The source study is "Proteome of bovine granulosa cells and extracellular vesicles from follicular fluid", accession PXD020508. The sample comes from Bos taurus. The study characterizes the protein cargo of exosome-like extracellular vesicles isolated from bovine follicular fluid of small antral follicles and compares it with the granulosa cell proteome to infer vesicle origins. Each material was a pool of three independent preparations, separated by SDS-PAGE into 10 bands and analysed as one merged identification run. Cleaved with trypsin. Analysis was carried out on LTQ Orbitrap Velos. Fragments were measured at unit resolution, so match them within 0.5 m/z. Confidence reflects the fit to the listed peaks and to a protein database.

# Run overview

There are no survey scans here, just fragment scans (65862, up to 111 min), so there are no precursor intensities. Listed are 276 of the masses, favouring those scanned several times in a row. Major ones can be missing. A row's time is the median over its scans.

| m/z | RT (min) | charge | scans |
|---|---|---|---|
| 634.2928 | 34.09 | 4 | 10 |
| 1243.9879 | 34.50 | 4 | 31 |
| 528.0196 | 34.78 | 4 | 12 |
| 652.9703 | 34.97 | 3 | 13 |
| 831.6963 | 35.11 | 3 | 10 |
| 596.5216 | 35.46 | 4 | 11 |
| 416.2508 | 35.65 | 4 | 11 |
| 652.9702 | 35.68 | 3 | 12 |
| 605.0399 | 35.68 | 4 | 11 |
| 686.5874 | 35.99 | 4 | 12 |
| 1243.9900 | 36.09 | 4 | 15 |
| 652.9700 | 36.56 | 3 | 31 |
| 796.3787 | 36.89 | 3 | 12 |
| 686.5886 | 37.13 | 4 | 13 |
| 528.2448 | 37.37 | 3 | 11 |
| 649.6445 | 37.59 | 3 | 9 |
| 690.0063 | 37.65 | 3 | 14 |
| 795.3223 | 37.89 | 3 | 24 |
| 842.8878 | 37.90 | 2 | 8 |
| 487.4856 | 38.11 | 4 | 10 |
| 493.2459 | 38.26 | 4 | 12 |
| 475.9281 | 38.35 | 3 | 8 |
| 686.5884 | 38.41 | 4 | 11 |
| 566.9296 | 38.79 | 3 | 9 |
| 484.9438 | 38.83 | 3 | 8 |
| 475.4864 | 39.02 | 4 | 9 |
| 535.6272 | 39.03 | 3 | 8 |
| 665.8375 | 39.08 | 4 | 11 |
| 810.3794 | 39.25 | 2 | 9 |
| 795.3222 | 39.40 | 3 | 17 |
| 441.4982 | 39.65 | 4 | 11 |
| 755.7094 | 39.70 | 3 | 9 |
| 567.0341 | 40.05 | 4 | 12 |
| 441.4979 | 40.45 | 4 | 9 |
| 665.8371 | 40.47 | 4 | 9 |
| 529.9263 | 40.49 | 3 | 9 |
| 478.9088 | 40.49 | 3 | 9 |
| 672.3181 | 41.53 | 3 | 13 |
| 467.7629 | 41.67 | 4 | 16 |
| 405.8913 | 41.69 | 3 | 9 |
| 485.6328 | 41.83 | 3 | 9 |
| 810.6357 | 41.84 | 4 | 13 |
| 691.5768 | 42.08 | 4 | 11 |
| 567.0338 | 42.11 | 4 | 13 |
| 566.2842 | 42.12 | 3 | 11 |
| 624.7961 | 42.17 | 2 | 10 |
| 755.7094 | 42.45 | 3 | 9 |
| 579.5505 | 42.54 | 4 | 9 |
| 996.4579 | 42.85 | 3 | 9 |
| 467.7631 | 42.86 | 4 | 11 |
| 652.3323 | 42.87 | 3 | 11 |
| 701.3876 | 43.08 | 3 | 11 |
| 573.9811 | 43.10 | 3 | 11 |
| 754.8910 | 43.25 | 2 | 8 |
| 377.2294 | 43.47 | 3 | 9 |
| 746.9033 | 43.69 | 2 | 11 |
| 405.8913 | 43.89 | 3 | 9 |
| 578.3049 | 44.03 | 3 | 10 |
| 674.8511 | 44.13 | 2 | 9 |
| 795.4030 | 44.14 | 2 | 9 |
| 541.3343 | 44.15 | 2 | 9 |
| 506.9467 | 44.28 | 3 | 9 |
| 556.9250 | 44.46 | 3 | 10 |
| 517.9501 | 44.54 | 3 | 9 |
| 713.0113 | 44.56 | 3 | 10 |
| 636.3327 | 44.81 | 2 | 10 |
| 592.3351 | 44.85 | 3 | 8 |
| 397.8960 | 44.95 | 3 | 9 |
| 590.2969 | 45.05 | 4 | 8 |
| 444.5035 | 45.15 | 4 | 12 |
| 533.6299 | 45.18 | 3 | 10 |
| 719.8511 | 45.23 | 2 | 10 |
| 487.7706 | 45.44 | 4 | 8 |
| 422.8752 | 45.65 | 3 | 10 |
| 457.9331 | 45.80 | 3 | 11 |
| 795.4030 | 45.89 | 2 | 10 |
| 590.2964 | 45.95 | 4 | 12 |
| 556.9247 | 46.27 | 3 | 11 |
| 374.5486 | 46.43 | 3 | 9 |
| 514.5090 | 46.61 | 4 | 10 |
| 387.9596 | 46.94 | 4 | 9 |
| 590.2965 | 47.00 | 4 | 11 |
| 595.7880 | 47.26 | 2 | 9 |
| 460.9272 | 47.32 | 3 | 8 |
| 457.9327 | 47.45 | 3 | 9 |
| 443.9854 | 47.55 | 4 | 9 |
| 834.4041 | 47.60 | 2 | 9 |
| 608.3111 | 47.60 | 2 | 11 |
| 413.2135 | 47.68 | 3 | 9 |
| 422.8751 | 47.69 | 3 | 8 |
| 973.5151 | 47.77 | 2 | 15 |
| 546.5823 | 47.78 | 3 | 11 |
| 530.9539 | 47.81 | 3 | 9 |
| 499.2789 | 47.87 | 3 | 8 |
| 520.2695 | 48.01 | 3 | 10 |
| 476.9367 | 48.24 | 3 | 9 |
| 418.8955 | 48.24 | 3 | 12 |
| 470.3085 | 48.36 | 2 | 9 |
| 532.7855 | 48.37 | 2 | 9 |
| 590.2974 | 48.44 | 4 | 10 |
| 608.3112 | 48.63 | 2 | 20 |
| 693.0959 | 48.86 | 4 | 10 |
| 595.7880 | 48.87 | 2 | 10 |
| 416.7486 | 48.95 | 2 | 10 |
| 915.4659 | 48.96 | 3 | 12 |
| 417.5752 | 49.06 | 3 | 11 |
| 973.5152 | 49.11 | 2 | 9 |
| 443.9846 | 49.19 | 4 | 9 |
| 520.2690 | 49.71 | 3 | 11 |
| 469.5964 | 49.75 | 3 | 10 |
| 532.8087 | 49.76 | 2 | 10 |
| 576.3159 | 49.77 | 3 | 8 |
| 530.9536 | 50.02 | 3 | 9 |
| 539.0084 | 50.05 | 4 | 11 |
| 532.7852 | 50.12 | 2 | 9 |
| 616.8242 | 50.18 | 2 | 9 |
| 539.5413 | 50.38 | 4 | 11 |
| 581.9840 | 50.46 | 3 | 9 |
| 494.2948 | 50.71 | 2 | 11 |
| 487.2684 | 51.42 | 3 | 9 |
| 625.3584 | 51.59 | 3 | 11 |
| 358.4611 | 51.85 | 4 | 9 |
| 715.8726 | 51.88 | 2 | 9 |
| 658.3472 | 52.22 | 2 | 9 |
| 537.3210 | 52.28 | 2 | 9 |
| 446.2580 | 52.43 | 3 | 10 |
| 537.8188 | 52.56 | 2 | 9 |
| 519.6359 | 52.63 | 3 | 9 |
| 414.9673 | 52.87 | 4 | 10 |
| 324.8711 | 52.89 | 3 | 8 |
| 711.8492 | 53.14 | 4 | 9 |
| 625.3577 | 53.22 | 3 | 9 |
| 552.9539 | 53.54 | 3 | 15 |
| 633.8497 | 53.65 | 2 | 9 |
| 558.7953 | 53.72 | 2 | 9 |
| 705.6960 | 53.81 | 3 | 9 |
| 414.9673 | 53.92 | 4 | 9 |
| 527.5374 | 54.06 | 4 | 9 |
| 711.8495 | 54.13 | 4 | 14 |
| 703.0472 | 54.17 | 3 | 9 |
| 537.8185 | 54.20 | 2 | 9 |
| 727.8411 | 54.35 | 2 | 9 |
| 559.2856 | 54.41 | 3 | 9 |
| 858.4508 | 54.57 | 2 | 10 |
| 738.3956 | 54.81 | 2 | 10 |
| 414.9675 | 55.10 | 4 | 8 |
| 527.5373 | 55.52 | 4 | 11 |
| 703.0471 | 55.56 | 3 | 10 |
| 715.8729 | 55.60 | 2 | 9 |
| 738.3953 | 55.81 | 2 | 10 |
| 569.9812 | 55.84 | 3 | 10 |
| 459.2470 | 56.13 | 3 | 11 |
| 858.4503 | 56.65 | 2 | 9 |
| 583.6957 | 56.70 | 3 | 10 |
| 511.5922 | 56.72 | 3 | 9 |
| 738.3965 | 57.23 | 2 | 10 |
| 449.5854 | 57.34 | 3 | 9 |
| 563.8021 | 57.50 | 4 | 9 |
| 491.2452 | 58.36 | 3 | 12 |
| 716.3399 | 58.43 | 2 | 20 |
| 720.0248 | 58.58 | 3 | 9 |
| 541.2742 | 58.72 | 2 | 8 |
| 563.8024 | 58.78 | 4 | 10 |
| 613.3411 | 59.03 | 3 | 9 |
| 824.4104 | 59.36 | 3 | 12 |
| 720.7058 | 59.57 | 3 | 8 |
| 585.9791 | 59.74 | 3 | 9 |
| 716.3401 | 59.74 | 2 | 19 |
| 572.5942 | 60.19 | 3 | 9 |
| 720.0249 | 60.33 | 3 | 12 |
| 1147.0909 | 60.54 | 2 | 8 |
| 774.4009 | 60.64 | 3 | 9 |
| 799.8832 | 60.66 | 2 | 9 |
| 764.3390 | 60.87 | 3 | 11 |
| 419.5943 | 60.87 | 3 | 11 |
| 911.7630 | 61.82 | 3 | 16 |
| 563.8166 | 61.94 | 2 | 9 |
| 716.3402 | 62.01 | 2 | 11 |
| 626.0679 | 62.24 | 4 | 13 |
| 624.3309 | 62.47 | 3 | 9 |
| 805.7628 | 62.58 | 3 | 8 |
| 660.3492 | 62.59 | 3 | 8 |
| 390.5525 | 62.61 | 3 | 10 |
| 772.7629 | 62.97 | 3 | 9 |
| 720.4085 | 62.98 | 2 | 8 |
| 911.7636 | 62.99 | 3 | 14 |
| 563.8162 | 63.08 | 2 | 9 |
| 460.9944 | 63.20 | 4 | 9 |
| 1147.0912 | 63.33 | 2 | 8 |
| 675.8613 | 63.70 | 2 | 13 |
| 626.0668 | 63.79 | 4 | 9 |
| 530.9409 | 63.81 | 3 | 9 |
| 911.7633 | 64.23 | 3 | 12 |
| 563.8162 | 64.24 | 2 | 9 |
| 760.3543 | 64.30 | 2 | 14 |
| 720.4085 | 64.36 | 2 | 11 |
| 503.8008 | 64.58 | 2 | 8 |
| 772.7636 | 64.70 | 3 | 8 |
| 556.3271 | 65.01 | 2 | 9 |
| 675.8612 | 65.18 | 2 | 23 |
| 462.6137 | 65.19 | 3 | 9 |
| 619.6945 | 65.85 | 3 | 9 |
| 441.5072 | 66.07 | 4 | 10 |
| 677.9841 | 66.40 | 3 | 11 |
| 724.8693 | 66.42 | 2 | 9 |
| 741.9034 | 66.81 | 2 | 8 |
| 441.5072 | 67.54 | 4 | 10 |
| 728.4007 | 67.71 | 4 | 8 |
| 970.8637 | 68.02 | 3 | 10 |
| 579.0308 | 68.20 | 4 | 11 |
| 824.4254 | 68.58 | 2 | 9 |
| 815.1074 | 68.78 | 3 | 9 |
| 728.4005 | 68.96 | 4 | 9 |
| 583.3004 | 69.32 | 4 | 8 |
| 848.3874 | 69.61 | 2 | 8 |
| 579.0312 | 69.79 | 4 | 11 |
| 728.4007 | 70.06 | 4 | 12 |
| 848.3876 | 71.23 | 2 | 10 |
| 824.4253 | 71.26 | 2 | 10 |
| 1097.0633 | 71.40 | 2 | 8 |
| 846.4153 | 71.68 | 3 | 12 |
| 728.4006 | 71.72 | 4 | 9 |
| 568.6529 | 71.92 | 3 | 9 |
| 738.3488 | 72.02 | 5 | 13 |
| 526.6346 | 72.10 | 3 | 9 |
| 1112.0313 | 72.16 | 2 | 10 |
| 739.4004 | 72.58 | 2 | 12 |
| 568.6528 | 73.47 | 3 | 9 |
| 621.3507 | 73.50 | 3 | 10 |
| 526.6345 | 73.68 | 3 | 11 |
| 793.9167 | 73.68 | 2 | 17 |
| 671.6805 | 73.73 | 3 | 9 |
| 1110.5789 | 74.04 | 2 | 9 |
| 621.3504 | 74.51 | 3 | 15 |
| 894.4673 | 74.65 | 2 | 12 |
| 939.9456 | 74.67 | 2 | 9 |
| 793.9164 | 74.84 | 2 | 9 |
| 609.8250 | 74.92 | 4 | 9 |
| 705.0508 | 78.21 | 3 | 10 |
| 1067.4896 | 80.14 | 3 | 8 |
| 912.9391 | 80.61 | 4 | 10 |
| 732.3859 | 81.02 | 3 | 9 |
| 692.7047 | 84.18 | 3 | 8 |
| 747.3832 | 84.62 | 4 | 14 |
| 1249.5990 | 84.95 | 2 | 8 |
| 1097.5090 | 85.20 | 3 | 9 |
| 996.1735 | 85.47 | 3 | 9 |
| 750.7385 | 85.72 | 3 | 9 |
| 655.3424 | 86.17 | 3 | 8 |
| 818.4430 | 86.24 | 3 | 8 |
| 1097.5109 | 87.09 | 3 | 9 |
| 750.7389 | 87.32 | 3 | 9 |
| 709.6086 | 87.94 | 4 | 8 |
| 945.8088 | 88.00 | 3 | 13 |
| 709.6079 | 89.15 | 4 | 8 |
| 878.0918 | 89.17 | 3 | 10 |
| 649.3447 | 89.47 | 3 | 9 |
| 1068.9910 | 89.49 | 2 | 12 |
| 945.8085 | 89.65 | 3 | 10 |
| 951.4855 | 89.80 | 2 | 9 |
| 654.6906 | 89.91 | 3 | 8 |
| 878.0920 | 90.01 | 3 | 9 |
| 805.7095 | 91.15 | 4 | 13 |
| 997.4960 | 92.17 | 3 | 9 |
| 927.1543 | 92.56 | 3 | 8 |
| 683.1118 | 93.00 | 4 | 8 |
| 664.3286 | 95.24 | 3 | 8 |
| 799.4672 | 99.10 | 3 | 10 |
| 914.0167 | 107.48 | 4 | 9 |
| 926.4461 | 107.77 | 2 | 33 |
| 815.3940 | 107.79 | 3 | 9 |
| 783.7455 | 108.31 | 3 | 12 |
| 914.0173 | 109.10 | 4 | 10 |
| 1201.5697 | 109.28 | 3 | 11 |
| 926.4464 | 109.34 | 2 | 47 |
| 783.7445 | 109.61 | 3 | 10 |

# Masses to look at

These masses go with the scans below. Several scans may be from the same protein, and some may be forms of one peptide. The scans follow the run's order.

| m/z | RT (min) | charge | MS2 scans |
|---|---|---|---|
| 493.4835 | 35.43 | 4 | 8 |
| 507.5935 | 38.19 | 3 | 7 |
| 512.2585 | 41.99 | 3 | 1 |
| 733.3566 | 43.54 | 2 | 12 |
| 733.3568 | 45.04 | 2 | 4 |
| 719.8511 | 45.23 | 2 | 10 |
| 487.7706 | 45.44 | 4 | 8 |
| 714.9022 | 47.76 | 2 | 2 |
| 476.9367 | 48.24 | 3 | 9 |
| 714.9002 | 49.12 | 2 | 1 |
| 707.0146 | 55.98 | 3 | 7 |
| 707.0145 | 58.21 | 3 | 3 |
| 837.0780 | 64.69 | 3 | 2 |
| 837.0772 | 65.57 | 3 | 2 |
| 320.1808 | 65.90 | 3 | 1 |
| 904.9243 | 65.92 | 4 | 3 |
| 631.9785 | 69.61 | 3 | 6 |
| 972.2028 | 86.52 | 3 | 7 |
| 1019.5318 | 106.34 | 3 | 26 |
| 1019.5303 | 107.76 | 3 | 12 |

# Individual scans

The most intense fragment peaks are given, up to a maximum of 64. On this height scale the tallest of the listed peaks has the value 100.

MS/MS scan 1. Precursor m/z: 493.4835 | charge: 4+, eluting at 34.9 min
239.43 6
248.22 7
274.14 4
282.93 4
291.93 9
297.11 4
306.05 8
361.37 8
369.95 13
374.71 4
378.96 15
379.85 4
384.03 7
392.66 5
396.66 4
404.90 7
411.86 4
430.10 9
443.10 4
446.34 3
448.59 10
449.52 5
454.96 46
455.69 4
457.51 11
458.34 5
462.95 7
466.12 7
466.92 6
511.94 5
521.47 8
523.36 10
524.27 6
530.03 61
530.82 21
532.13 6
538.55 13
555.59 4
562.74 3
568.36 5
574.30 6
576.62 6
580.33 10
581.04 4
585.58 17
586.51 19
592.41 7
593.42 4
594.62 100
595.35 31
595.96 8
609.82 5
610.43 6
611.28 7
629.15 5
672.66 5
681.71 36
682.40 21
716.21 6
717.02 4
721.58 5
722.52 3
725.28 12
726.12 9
Peptide candidates:
  SKGSYSC(+71.04)EVTHEGSTVTK, probability 0.85
Protein: IGL@ protein (IGL@, Q3T101)
Matched peaks:
248.22 → y2+
361.37 → y7++
530.03 → y10++
594.62 → y11++
681.71 → y12++
454.96 → y12+++
725.28 → y13++
523.36 → b5+
610.43 → b6+
457.51 → b8++

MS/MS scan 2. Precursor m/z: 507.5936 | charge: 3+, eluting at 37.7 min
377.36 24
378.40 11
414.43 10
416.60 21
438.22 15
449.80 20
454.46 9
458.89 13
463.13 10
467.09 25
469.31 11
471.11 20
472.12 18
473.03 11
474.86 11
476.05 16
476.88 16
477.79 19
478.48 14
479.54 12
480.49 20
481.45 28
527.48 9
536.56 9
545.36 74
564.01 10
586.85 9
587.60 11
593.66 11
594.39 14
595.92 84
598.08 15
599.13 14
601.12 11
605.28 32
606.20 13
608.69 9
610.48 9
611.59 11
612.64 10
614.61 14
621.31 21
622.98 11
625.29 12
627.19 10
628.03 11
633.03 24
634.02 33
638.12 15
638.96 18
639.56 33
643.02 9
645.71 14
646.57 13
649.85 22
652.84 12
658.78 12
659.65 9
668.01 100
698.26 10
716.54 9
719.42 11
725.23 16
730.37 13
Peptide candidates:
  ADGSTITRNVETTR, probability 0.99
Protein: IGL@ protein (IGL@, Q3T101)
Matched peaks:
377.36 → y3+
605.28 → y5+
719.42 → y6+
595.92 → y10++
639.56 → y11++
668.01 → y12++
545.36 → b6+ or y9++
606.20 → y5+ isotope

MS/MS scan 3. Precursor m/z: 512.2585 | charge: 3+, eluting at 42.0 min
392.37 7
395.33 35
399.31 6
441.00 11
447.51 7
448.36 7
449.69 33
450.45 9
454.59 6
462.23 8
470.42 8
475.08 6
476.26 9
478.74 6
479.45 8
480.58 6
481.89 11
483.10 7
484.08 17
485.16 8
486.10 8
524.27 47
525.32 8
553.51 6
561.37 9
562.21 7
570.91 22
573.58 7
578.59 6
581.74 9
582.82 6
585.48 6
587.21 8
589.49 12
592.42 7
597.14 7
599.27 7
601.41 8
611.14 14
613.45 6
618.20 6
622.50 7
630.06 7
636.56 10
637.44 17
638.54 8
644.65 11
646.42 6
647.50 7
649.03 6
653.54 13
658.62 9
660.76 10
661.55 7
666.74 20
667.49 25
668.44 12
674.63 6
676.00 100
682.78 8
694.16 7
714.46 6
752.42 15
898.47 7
Peptide candidates:
  ALERGQQDLEGYR, probability 0.99
Protein: Complement C4 (C4, P01030)
Matched peaks:
395.33 → y3+
524.27 → y4+
637.44 → y5+
752.42 → y6+
676.00 → y11++
470.42 → b4+
898.47 → b8+
449.69 → b8++
570.91 → b10++
441.00 → y7++ or b8-H2O++
525.32 → y4+ isotope
638.54 → y5+ isotope

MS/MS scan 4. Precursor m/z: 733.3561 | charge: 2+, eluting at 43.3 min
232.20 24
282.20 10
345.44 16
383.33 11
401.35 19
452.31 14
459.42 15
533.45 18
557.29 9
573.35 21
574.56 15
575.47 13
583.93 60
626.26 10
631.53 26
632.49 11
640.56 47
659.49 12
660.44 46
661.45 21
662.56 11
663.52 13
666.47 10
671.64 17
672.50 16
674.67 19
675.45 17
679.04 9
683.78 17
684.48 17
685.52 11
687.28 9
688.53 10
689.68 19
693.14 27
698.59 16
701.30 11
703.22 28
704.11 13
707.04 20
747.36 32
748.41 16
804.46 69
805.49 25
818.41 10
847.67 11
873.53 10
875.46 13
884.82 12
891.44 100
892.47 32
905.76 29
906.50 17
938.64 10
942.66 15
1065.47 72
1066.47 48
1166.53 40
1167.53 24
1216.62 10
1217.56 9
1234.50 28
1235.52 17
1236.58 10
Peptide candidates:
  ISITC(+57.02)SGSSNNIGR, probability 0.99
Protein: a variant or close relative of IGL@ protein (IGL@, Q3T101)
Matched peaks:
232.20 → y2+
459.42 → y4+
573.35 → y5+
660.44 → y6+
747.36 → y7+
804.46 → y8+
891.44 → y9+
1234.50 → b12+
557.29 → b5-H2O+
701.30 → b7-H2O+
875.46 → b9-H2O+
1216.62 → b12-H2O+
661.45 → y6+ isotope
748.41 → y7+ isotope
805.49 → y8+ isotope
892.47 → y9+ isotope
1235.52 → b12+ isotope

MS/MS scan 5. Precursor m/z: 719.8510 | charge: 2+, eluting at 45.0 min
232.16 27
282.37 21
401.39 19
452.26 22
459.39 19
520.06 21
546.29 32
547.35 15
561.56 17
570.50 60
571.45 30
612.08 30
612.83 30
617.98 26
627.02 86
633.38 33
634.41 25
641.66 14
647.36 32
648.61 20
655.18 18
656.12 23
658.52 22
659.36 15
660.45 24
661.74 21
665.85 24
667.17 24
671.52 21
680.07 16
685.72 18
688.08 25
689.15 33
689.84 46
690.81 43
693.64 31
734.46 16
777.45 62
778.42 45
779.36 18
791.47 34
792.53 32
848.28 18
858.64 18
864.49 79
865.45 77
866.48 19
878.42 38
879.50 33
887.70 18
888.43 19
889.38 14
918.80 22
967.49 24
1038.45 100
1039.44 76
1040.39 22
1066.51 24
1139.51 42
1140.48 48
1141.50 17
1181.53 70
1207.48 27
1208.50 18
Peptide candidates: no confident match

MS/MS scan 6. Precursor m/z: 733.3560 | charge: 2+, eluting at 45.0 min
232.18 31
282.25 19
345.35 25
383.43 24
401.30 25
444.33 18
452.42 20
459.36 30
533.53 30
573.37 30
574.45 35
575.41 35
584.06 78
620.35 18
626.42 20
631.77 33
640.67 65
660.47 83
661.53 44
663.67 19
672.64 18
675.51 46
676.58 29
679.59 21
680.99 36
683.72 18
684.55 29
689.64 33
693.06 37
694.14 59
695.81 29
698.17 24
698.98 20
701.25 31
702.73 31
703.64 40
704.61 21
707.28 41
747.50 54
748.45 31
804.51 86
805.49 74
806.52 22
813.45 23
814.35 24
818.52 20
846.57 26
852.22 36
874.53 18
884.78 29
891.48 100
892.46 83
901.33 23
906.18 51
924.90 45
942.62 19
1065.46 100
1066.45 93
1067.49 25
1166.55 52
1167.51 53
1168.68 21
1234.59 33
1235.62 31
Same precursor as scan 4, but 2 min later. Shared peaks include that scan's b12+, y2+, y4+, y5+, y6+, y7+, y8+ and y9+.
Peptide candidates:
  ISITC(+57.02)SGSSNNIGR, probability 0.99
Protein: a variant or close relative of IGL@ protein (IGL@, Q3T101)
Matched peaks:
232.18 → y2+
345.35 → y3+
459.36 → y4+
573.37 → y5+
660.47 → y6+
747.50 → y7+
804.51 → y8+
891.48 → y9+
1234.59 → b12+
874.53 → y9-NH3+
661.53 → y6+ isotope
748.45 → y7+ isotope
1235.62 → b12+ isotope

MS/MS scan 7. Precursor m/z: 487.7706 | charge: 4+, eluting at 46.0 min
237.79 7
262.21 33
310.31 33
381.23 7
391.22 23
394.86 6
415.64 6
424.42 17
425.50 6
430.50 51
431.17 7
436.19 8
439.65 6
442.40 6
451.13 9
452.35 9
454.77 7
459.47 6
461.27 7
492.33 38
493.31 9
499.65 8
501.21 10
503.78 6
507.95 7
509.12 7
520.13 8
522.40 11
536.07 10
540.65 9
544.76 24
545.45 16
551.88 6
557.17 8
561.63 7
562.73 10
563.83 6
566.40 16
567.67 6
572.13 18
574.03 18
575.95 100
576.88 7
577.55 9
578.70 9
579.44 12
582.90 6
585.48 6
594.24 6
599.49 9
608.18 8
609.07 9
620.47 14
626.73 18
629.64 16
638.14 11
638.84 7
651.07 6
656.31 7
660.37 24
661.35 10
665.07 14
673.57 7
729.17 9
Peptide candidates:
  AYRPGDTVKLNLKTESR, probability 0.99
Protein: Complement C4 (C4, P01030)
Matched peaks:
262.21 → y2+
492.33 → y4+
620.47 → y5+
660.37 → b6+
665.07 → b12++
729.17 → b13++
599.49 → b11-H2O++
391.22 → y3+ or b3+
424.42 → y7++ or y11-H2O+++
430.50 → y11+++ or b8++
520.13 → y14+++ or b14+++
493.31 → y4+ isotope
661.35 → b6+ isotope

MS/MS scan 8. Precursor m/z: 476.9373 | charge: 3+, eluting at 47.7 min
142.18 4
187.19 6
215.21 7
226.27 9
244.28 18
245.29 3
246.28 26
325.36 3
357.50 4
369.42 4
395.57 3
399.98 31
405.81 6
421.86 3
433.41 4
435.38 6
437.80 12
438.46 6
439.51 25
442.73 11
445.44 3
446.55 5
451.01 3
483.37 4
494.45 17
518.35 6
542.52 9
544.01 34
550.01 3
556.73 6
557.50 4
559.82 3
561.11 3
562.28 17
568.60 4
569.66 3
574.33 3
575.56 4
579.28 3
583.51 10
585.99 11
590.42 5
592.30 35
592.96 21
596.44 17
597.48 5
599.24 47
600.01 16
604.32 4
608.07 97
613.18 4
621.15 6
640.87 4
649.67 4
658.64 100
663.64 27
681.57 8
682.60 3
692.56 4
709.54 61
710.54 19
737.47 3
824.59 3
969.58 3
Peptide candidates:
  ITQVLHFTKDAR, probability 0.99
Protein: Complement C4 (C4, P01030)
Matched peaks:
246.28 → y2+
590.42 → y5+
737.47 → y6+
369.42 → y6++
437.80 → y7++
494.45 → y8++
544.01 → y9++
608.07 → y10++
658.64 → y11++
439.51 → y11+++
215.21 → b2+
692.56 → b6+
592.30 → b10++
325.36 → b3-H2O+
583.51 → b10-H2O++
187.19 → a2+

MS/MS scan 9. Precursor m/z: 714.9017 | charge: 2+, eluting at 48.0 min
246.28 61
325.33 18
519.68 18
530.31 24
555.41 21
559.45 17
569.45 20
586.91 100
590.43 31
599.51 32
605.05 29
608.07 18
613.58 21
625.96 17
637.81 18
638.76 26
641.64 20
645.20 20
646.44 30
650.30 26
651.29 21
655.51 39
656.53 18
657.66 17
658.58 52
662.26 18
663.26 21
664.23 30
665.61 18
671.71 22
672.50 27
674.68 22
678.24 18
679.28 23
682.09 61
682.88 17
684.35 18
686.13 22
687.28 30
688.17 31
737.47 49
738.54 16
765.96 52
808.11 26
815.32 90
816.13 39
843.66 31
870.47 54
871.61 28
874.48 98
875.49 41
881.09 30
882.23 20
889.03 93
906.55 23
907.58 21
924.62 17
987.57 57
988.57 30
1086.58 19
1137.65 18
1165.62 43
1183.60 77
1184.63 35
The same neutral mass as scan 8, in a different charge state and at about the same time. The peaks in common include that scan's y2+, y5+, y6+, y10++ and y11++.
Peptide candidates:
  ITQVLHFTKDAR, probability 0.99
Protein: Complement C4 (C4, P01030)
Matched peaks:
246.28 → y2+
590.43 → y5+
737.47 → y6+
874.48 → y7+
987.57 → y8+
1086.58 → y9+
608.07 → y10++
658.58 → y11++
555.41 → b5+
1183.60 → b10+
325.33 → b3-H2O+
738.54 → y6+ isotope
875.49 → y7+ isotope
988.57 → y8+ isotope
1184.63 → b10+ isotope

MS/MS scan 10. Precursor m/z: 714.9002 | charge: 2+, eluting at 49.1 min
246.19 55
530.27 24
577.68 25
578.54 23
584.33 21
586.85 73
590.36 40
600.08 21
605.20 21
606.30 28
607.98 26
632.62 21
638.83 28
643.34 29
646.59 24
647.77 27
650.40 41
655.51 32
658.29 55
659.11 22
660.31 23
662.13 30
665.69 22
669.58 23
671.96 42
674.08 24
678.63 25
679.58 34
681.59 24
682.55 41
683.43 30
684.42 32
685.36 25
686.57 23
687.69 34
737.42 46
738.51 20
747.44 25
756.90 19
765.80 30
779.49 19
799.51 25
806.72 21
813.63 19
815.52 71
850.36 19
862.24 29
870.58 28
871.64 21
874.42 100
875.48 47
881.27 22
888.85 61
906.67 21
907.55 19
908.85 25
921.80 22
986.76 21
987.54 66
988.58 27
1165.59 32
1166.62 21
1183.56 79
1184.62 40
Same precursor as scan 9. Recurring here: that scan's b10+, y2+, y5+, y6+, y7+, y8+, y10++ and y11++.
Peptide candidates:
  ITQVLHFTKDAR, probability 0.99
Protein: Complement C4 (C4, P01030)
Matched peaks:
246.19 → y2+
590.36 → y5+
737.42 → y6+
874.42 → y7+
987.54 → y8+
607.98 → y10++
658.29 → y11++
1183.56 → b10+
738.51 → y6+ isotope
875.48 → y7+ isotope
988.58 → y8+ isotope
1184.62 → b10+ isotope

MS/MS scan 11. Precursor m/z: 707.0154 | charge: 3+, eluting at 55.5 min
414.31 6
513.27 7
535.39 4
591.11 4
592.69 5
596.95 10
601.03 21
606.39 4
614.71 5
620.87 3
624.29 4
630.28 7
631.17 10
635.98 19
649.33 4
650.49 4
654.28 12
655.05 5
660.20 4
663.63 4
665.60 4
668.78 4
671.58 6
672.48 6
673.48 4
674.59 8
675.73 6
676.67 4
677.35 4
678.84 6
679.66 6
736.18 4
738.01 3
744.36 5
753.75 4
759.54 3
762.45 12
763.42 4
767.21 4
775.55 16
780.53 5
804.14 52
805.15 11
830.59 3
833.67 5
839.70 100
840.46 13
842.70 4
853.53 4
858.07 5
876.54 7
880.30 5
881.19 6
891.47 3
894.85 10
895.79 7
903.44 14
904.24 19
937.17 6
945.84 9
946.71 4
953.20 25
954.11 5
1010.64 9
Peptide candidates:
  VDVQAGGC(+57.02)EGK(+14.02)LELNVDSSK, probability 0.45
  VDVQAGGC(+57.02)E(+14.02)GKLELNVDSSK, probability 0.40
Protein: Complement C4 (C4, P01030), if the peptide is right
Matched peaks for the first candidate:
535.39 → y5+
649.33 → y6+
762.45 → y7+
891.47 → y8+
775.55 → y14++
804.14 → y15++
839.70 → y16++
903.44 → y17++
953.20 → y18++
635.98 → y18+++
1010.64 → y19++
513.27 → b5+
631.17 → y6-H2O+
763.42 → y7+ isotope

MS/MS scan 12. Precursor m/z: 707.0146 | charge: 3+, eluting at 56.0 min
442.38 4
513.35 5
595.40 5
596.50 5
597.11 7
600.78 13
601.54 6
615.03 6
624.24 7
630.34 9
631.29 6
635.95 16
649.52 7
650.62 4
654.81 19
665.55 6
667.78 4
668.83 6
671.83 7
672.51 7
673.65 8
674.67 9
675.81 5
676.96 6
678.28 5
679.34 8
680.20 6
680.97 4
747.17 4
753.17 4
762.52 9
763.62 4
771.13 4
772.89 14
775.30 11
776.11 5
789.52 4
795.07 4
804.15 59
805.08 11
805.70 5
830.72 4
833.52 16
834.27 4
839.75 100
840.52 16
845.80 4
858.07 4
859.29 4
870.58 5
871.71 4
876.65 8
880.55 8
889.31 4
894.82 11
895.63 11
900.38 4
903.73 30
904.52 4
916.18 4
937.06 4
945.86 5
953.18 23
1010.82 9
Peptide candidates:
  VDVQAGGC(+57.02)E(+14.02)GKLELNVDSSK, probability 0.50
  VDVQAGGC(+57.02)EGK(+14.02)LELNVDSSK, probability 0.25
  VDVQAGGC(+57.02)EGKLE(+14.02)LNVDSSK, probability 0.15
Protein: Complement C4 (C4, P01030)
Matched peaks for the first candidate:
762.52 → y7+
775.30 → y14++
804.15 → y15++
839.75 → y16++
903.73 → y17++
953.18 → y18++
635.95 → y18+++
1010.82 → y19++
442.38 → b4+
513.35 → b5+
679.34 → b13++
833.52 → b16-H2O++
763.62 → y7+ isotope

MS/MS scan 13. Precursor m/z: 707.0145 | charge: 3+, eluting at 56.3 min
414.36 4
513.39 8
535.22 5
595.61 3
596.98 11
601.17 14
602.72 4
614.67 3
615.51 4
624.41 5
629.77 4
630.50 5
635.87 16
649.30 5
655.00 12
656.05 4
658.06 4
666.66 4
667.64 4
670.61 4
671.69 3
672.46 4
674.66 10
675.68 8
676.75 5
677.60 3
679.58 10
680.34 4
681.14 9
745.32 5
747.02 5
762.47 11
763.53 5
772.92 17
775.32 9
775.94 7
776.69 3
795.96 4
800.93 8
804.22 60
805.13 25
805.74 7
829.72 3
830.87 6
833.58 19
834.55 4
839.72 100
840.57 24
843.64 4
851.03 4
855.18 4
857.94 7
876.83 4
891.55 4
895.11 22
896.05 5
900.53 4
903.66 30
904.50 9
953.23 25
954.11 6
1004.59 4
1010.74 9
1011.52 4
Peptide candidates:
  VDVQAGGC(+71.04)EGKLELNVDSSK, probability 0.70
Protein: Complement C4 (C4, P01030), if the peptide is right
Matched peaks:
535.22 → y5+
649.30 → y6+
762.47 → y7+
1004.59 → y9+
747.02 → y13++
775.32 → y14++
804.22 → y15++
839.72 → y16++
903.66 → y17++
953.23 → y18++
635.87 → y18+++
1010.74 → y19++
513.39 → b5+
679.58 → b13++
833.58 → b16-H2O++
763.53 → y7+ isotope

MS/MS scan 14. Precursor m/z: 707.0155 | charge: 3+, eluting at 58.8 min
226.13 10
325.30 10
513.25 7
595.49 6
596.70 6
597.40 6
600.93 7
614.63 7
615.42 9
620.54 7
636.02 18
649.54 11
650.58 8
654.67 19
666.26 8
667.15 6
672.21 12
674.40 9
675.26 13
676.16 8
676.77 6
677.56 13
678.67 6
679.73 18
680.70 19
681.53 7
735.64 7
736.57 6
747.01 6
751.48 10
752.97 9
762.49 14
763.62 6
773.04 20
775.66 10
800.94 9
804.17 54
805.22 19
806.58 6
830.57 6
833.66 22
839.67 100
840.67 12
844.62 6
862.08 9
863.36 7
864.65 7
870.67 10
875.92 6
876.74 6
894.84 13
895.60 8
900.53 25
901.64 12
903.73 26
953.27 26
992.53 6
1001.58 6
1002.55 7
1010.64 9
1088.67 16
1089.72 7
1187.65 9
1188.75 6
Peptide candidates:
  VDVQAGGC(+71.04)EGKLELNVDSSK, probability 0.85
Protein: Complement C4 (C4, P01030)
Matched peaks:
649.54 → y6+
325.30 → y6++
762.49 → y7+
595.49 → y11++
747.01 → y13++
775.66 → y14++
804.17 → y15++
839.67 → y16++
903.73 → y17++
953.27 → y18++
636.02 → y18+++
1010.64 → y19++
513.25 → b5+
679.73 → b13++
830.57 → y16-H2O++
1001.58 → y19-H2O++
833.66 → b16-H2O++
763.62 → y7+ isotope

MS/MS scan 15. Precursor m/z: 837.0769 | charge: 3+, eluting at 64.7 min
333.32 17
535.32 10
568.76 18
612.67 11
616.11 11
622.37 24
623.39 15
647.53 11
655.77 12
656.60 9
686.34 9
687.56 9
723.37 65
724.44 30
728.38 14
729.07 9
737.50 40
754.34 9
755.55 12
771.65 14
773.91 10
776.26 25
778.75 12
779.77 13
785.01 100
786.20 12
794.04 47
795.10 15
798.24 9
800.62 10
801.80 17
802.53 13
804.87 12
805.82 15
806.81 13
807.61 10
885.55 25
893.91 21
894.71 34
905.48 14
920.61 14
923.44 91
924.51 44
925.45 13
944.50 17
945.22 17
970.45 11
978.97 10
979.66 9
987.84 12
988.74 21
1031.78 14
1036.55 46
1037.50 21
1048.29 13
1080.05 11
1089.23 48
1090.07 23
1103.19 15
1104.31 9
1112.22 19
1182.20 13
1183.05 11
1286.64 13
Peptide candidates:
  ASKQSNSKYAASSYLSLTSSDWK, probability 0.99
Protein: IGL@ protein (IGL@, Q3T101)
Matched peaks:
333.32 → y2+
535.32 → y4+
622.37 → y5+
723.37 → y6+
923.44 → y8+
1036.55 → y9+
1286.64 → y11+
1048.29 → y19++
1112.22 → y20++
568.76 → b11++
612.67 → b12++
655.77 → b13++
737.50 → b14++
794.04 → b15++
893.91 → b17++
944.50 → b18++
1031.78 → b20++
1089.23 → b21++
1182.20 → b22++
905.48 → y8-H2O+
686.34 → b7-NH3+
728.38 → b14-H2O++
978.97 → b19-H2O++
1080.05 → b21-H2O++
724.44 → y6+ isotope
924.51 → y8+ isotope
1037.50 → y9+ isotope

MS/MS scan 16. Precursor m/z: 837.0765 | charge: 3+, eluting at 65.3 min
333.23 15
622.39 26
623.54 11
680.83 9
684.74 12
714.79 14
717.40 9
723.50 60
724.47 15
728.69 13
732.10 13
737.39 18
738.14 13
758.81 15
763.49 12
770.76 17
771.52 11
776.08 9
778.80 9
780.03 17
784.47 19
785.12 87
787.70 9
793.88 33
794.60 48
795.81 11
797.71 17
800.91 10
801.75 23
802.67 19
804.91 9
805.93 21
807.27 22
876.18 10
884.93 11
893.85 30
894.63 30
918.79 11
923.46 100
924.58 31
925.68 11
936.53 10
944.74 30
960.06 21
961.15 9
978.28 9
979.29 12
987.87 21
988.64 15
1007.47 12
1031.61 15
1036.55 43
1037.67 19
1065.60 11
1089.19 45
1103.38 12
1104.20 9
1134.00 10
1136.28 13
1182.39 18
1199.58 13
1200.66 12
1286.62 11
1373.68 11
Same precursor as scan 15. Shared peaks include that scan's b21++, b22++, y2+, y5+, y6+, y8+, y9+ and y11+.
Peptide candidates:
  ASKQSNSKYAASSYLSLTSSDWK, probability 0.99
Protein: IGL@ protein (IGL@, Q3T101)
Matched peaks:
333.23 → y2+
622.39 → y5+
723.50 → y6+
923.46 → y8+
1036.55 → y9+
1199.58 → y10+
1286.62 → y11+
1373.68 → y12+
758.81 → y14++
1065.60 → b10+
737.39 → b14++
793.88 → b15++
893.85 → b17++
944.74 → b18++
1031.61 → b20++
1089.19 → b21++
1182.39 → b22++
623.54 → y5+ isotope
724.47 → y6+ isotope
924.58 → y8+ isotope
1037.67 → y9+ isotope
1200.66 → y10+ isotope

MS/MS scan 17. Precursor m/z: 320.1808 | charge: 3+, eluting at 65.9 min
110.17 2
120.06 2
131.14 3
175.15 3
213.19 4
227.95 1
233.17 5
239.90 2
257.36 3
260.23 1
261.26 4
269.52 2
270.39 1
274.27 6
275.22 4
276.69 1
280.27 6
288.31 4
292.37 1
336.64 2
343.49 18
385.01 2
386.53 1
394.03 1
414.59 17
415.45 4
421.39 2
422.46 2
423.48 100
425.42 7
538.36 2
Peptide candidates:
  IC(+57.02)FLHLR, probability 0.99
Protein: Complement C4 (C4, P01030)
Matched peaks:
175.15 → y1+
288.31 → y2+
425.42 → y3+
538.36 → y4+
343.49 → y5++
423.48 → y6++
274.27 → b2+
414.59 → y6-H2O++ or y6-NH3++
110.17 → imm. H
120.06 → imm. F

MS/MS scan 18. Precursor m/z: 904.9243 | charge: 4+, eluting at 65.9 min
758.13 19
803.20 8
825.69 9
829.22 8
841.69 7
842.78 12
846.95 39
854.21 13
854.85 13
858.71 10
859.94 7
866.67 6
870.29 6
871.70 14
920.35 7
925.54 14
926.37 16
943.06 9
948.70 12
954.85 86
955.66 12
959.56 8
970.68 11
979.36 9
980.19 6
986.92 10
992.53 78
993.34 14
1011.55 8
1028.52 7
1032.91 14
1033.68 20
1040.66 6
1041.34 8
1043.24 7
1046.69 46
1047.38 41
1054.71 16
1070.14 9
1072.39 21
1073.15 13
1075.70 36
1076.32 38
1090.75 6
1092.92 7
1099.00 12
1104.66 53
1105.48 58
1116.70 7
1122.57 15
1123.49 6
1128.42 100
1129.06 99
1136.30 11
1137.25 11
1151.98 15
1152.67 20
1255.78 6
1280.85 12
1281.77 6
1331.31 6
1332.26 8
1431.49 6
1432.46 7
Peptide candidates:
  YAASSYLSLTSSDWKSKGSYSC(+57.02)EVTHEGSTVTK, probability 0.99
Protein: IGL@ protein (IGL@, Q3T101)
Matched peaks:
959.56 → y9+
871.70 → y16++
979.36 → y18++
1043.24 → y19++
1136.30 → y20++
1280.85 → y23++
1331.31 → y24++
925.54 → y25+++
1431.49 → y26++
954.85 → y26+++
992.53 → y27+++
1046.69 → y28+++
1075.70 → y29+++
1104.66 → y30+++
1128.42 → y31+++

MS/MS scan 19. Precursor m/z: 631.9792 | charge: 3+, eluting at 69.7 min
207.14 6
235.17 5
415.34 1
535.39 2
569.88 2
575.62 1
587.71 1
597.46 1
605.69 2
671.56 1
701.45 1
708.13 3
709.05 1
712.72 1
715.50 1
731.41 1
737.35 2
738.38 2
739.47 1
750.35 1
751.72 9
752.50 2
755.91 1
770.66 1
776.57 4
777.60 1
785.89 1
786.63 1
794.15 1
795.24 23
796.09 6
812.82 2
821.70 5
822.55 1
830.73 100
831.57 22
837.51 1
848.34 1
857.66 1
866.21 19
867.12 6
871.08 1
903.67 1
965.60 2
Peptide candidates:
  YAASSYLSLTSSDWKSK, probability 0.99
Protein: IGL@ protein (IGL@, Q3T101)
Matched peaks:
708.13 → y12++
751.72 → y13++
795.24 → y14++
866.21 → y16++
235.17 → b2+
207.14 → a2+
830.73 → y15++ or b15++

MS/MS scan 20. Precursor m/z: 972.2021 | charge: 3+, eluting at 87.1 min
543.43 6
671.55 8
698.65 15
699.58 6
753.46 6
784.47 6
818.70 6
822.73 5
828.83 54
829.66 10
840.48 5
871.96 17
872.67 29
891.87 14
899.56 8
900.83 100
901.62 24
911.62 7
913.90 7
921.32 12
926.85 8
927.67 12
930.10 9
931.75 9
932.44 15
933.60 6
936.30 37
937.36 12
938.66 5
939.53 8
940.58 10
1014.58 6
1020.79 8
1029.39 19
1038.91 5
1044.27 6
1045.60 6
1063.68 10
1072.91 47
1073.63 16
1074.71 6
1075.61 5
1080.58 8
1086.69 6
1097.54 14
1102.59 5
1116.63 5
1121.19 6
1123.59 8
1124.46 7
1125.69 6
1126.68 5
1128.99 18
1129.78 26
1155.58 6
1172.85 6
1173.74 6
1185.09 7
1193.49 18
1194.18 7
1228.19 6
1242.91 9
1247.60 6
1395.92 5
Peptide candidates:
  TISEVQLSVSAGSPYPAVGSLTVKAPLSR, probability 0.99
Protein: Complement C4 (C4, P01030)
Matched peaks:
543.43 → y5+
671.55 → y6+
1395.92 → y14+
698.65 → y14++
936.30 → y19++
1029.39 → y21++
1193.49 → y24++
1242.91 → y25++
840.48 → b8-H2O+
939.53 → b9-H2O+
940.58 → b9-NH3+
1097.54 → b11-H2O+
1155.58 → b12-NH3+
828.83 → y16++ or y25+++
871.96 → y17++ or y26+++
900.83 → y18++ or y27+++
1072.91 → y22++ or b22++

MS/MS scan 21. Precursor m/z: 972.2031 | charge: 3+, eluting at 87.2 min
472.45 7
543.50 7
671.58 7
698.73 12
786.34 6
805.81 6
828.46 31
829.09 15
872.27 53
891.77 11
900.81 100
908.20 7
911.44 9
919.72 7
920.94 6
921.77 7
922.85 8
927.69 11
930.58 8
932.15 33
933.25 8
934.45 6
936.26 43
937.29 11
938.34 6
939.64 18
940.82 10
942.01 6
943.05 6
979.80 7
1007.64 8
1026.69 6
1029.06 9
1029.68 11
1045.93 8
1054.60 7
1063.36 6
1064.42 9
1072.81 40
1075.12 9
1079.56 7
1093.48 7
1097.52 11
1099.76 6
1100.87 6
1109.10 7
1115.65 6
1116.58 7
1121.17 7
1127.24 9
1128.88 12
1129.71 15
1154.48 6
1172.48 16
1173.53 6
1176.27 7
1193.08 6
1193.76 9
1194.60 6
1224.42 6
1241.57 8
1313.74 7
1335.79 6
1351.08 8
Same precursor as scan 20 and at about the same time. Shared peaks include that scan's y5+, y6+, y14++, y19++, y21++ and y24++.
Peptide candidates:
  TISEVQLSVSAGSPYPAVGSLTVKAPLSR, probability 0.99
Protein: Complement C4 (C4, P01030)
Matched peaks:
472.45 → y4+
543.50 → y5+
671.58 → y6+
698.73 → y14++
828.46 → y16++
872.27 → y17++
900.81 → y18++
936.26 → y19++
979.80 → y20++
1029.06 → y21++
1072.81 → y22++
1193.08 → y24++
1351.08 → y27++
1115.65 → b11+
1172.48 → b12+
922.85 → b19++
1054.60 → y10-NH3+
939.64 → b9-H2O+
1097.52 → b11-H2O+
1241.57 → b13-H2O+
1128.88 → y11+ or y23++
940.82 → b9-H2O+ isotope
1173.53 → b12+ isotope

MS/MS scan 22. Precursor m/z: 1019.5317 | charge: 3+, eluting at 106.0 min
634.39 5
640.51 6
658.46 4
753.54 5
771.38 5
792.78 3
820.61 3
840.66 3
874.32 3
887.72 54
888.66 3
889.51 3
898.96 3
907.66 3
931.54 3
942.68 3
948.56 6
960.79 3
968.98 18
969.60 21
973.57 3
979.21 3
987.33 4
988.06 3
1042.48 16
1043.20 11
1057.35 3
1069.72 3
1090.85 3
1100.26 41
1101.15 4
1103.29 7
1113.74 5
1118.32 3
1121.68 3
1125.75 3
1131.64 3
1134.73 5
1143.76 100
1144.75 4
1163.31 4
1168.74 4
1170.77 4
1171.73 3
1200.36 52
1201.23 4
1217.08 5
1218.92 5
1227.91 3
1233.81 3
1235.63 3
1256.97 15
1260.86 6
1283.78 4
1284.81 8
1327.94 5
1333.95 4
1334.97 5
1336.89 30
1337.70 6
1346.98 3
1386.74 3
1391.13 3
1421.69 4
Peptide candidates:
  ATLVC(+57.02)LISDFYPGSVTVVWKADGSTITR, probability 0.99
Protein: IGL@ protein (IGL@, Q3T101)
Matched peaks:
634.39 → y6+
948.56 → y9+
1233.81 → y11+
887.72 → y17++
968.98 → y18++
1042.48 → y19++
1100.26 → y20++
1143.76 → y21++
1200.36 → y22++
1256.97 → y23++
1336.89 → y24++
658.46 → b6+
771.38 → b7+
973.57 → b9+
1283.78 → b11+

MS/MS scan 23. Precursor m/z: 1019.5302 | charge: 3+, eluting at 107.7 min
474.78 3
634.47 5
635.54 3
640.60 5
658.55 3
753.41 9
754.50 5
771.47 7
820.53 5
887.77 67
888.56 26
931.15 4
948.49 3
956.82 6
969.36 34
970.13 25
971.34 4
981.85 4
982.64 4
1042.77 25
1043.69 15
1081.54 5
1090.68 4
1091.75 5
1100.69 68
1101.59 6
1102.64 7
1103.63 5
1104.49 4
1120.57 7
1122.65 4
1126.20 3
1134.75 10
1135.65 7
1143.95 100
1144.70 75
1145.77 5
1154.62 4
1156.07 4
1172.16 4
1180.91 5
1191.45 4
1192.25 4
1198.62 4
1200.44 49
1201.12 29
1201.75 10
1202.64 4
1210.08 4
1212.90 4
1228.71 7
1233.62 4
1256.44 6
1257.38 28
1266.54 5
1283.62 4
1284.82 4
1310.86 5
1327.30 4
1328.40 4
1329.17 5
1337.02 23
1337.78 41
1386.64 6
The same precursor as scan 22, but 2 min later. Shared peaks include scan 22's y9+, y11+, y17++, y18++, y19++, y21++, y22++ and y24++.
Peptide candidates:
  ATLVC(+57.02)LISDFYPGSVTVVWKADGSTITR, probability 0.99
Protein: IGL@ protein (IGL@, Q3T101)
Matched peaks:
634.47 → y6+
820.53 → y8+
948.49 → y9+
1134.75 → y10+
1233.62 → y11+
887.77 → y17++
969.36 → y18++
1042.77 → y19++
1143.95 → y21++
1200.44 → y22++
1337.02 → y24++
771.47 → b7+
1120.57 → b10+
1283.62 → b11+
1154.62 → b21++
753.41 → b7-H2O+
1102.64 → b10-H2O+
754.50 → b7-H2O+ isotope
1103.63 → b10-H2O+ isotope
1135.65 → y10+ isotope

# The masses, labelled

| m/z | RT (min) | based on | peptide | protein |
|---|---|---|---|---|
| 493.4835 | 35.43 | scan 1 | SKGSYSC(+71.04)EVTHEGSTVTK | IGL@ |
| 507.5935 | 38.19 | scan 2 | ADGSTITRNVETTR | IGL@ |
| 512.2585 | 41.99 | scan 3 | ALERGQQDLEGYR | C4 |
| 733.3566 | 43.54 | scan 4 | ISITC(+57.02)SGSSNNIGR | a variant or close relative of IGL@ |
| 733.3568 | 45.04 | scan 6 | ISITC(+57.02)SGSSNNIGR | a variant or close relative of IGL@ |
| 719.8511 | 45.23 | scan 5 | not assigned | - |
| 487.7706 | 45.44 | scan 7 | AYRPGDTVKLNLKTESR | C4 |
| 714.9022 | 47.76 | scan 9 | ITQVLHFTKDAR | C4 |
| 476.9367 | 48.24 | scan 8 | ITQVLHFTKDAR | C4 |
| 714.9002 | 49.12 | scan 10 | ITQVLHFTKDAR | C4 |
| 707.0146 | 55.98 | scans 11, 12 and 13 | VDVQAGGC(+71.04)EGKLELNVDSSK (uncertain) | C4, if the peptide is right |
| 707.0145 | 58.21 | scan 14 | VDVQAGGC(+71.04)EGKLELNVDSSK | C4 |
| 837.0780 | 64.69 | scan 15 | ASKQSNSKYAASSYLSLTSSDWK | IGL@ |
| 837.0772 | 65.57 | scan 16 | ASKQSNSKYAASSYLSLTSSDWK | IGL@ |
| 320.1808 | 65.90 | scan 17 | IC(+57.02)FLHLR | C4 |
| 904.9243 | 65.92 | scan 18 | YAASSYLSLTSSDWKSKGSYSC(+57.02)EVTHEGSTVTK | IGL@ |
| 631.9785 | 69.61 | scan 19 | YAASSYLSLTSSDWKSK | IGL@ |
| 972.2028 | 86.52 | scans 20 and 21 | TISEVQLSVSAGSPYPAVGSLTVKAPLSR | C4 |
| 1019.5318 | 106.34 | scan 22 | ATLVC(+57.02)LISDFYPGSVTVVWKADGSTITR | IGL@ |
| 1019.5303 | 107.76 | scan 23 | ATLVC(+57.02)LISDFYPGSVTVVWKADGSTITR | IGL@ |

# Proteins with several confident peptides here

- Scans 1, 2, 4, 6, 15, 16, 18, 19, 22 and 23: 7 peptides of IGL@ protein (IGL@, Q3T101) or of its close relatives.
- Scans 3, 7, 8, 9, 10, 12, 14, 17, 20 and 21: 6 peptides of Complement C4 (C4, P01030). These scans cover residues 96-102, 438-466, 558-594, 1598-1610 and 1644-1655 of its 1741 residues. Scans 11 and 13 may belong here too.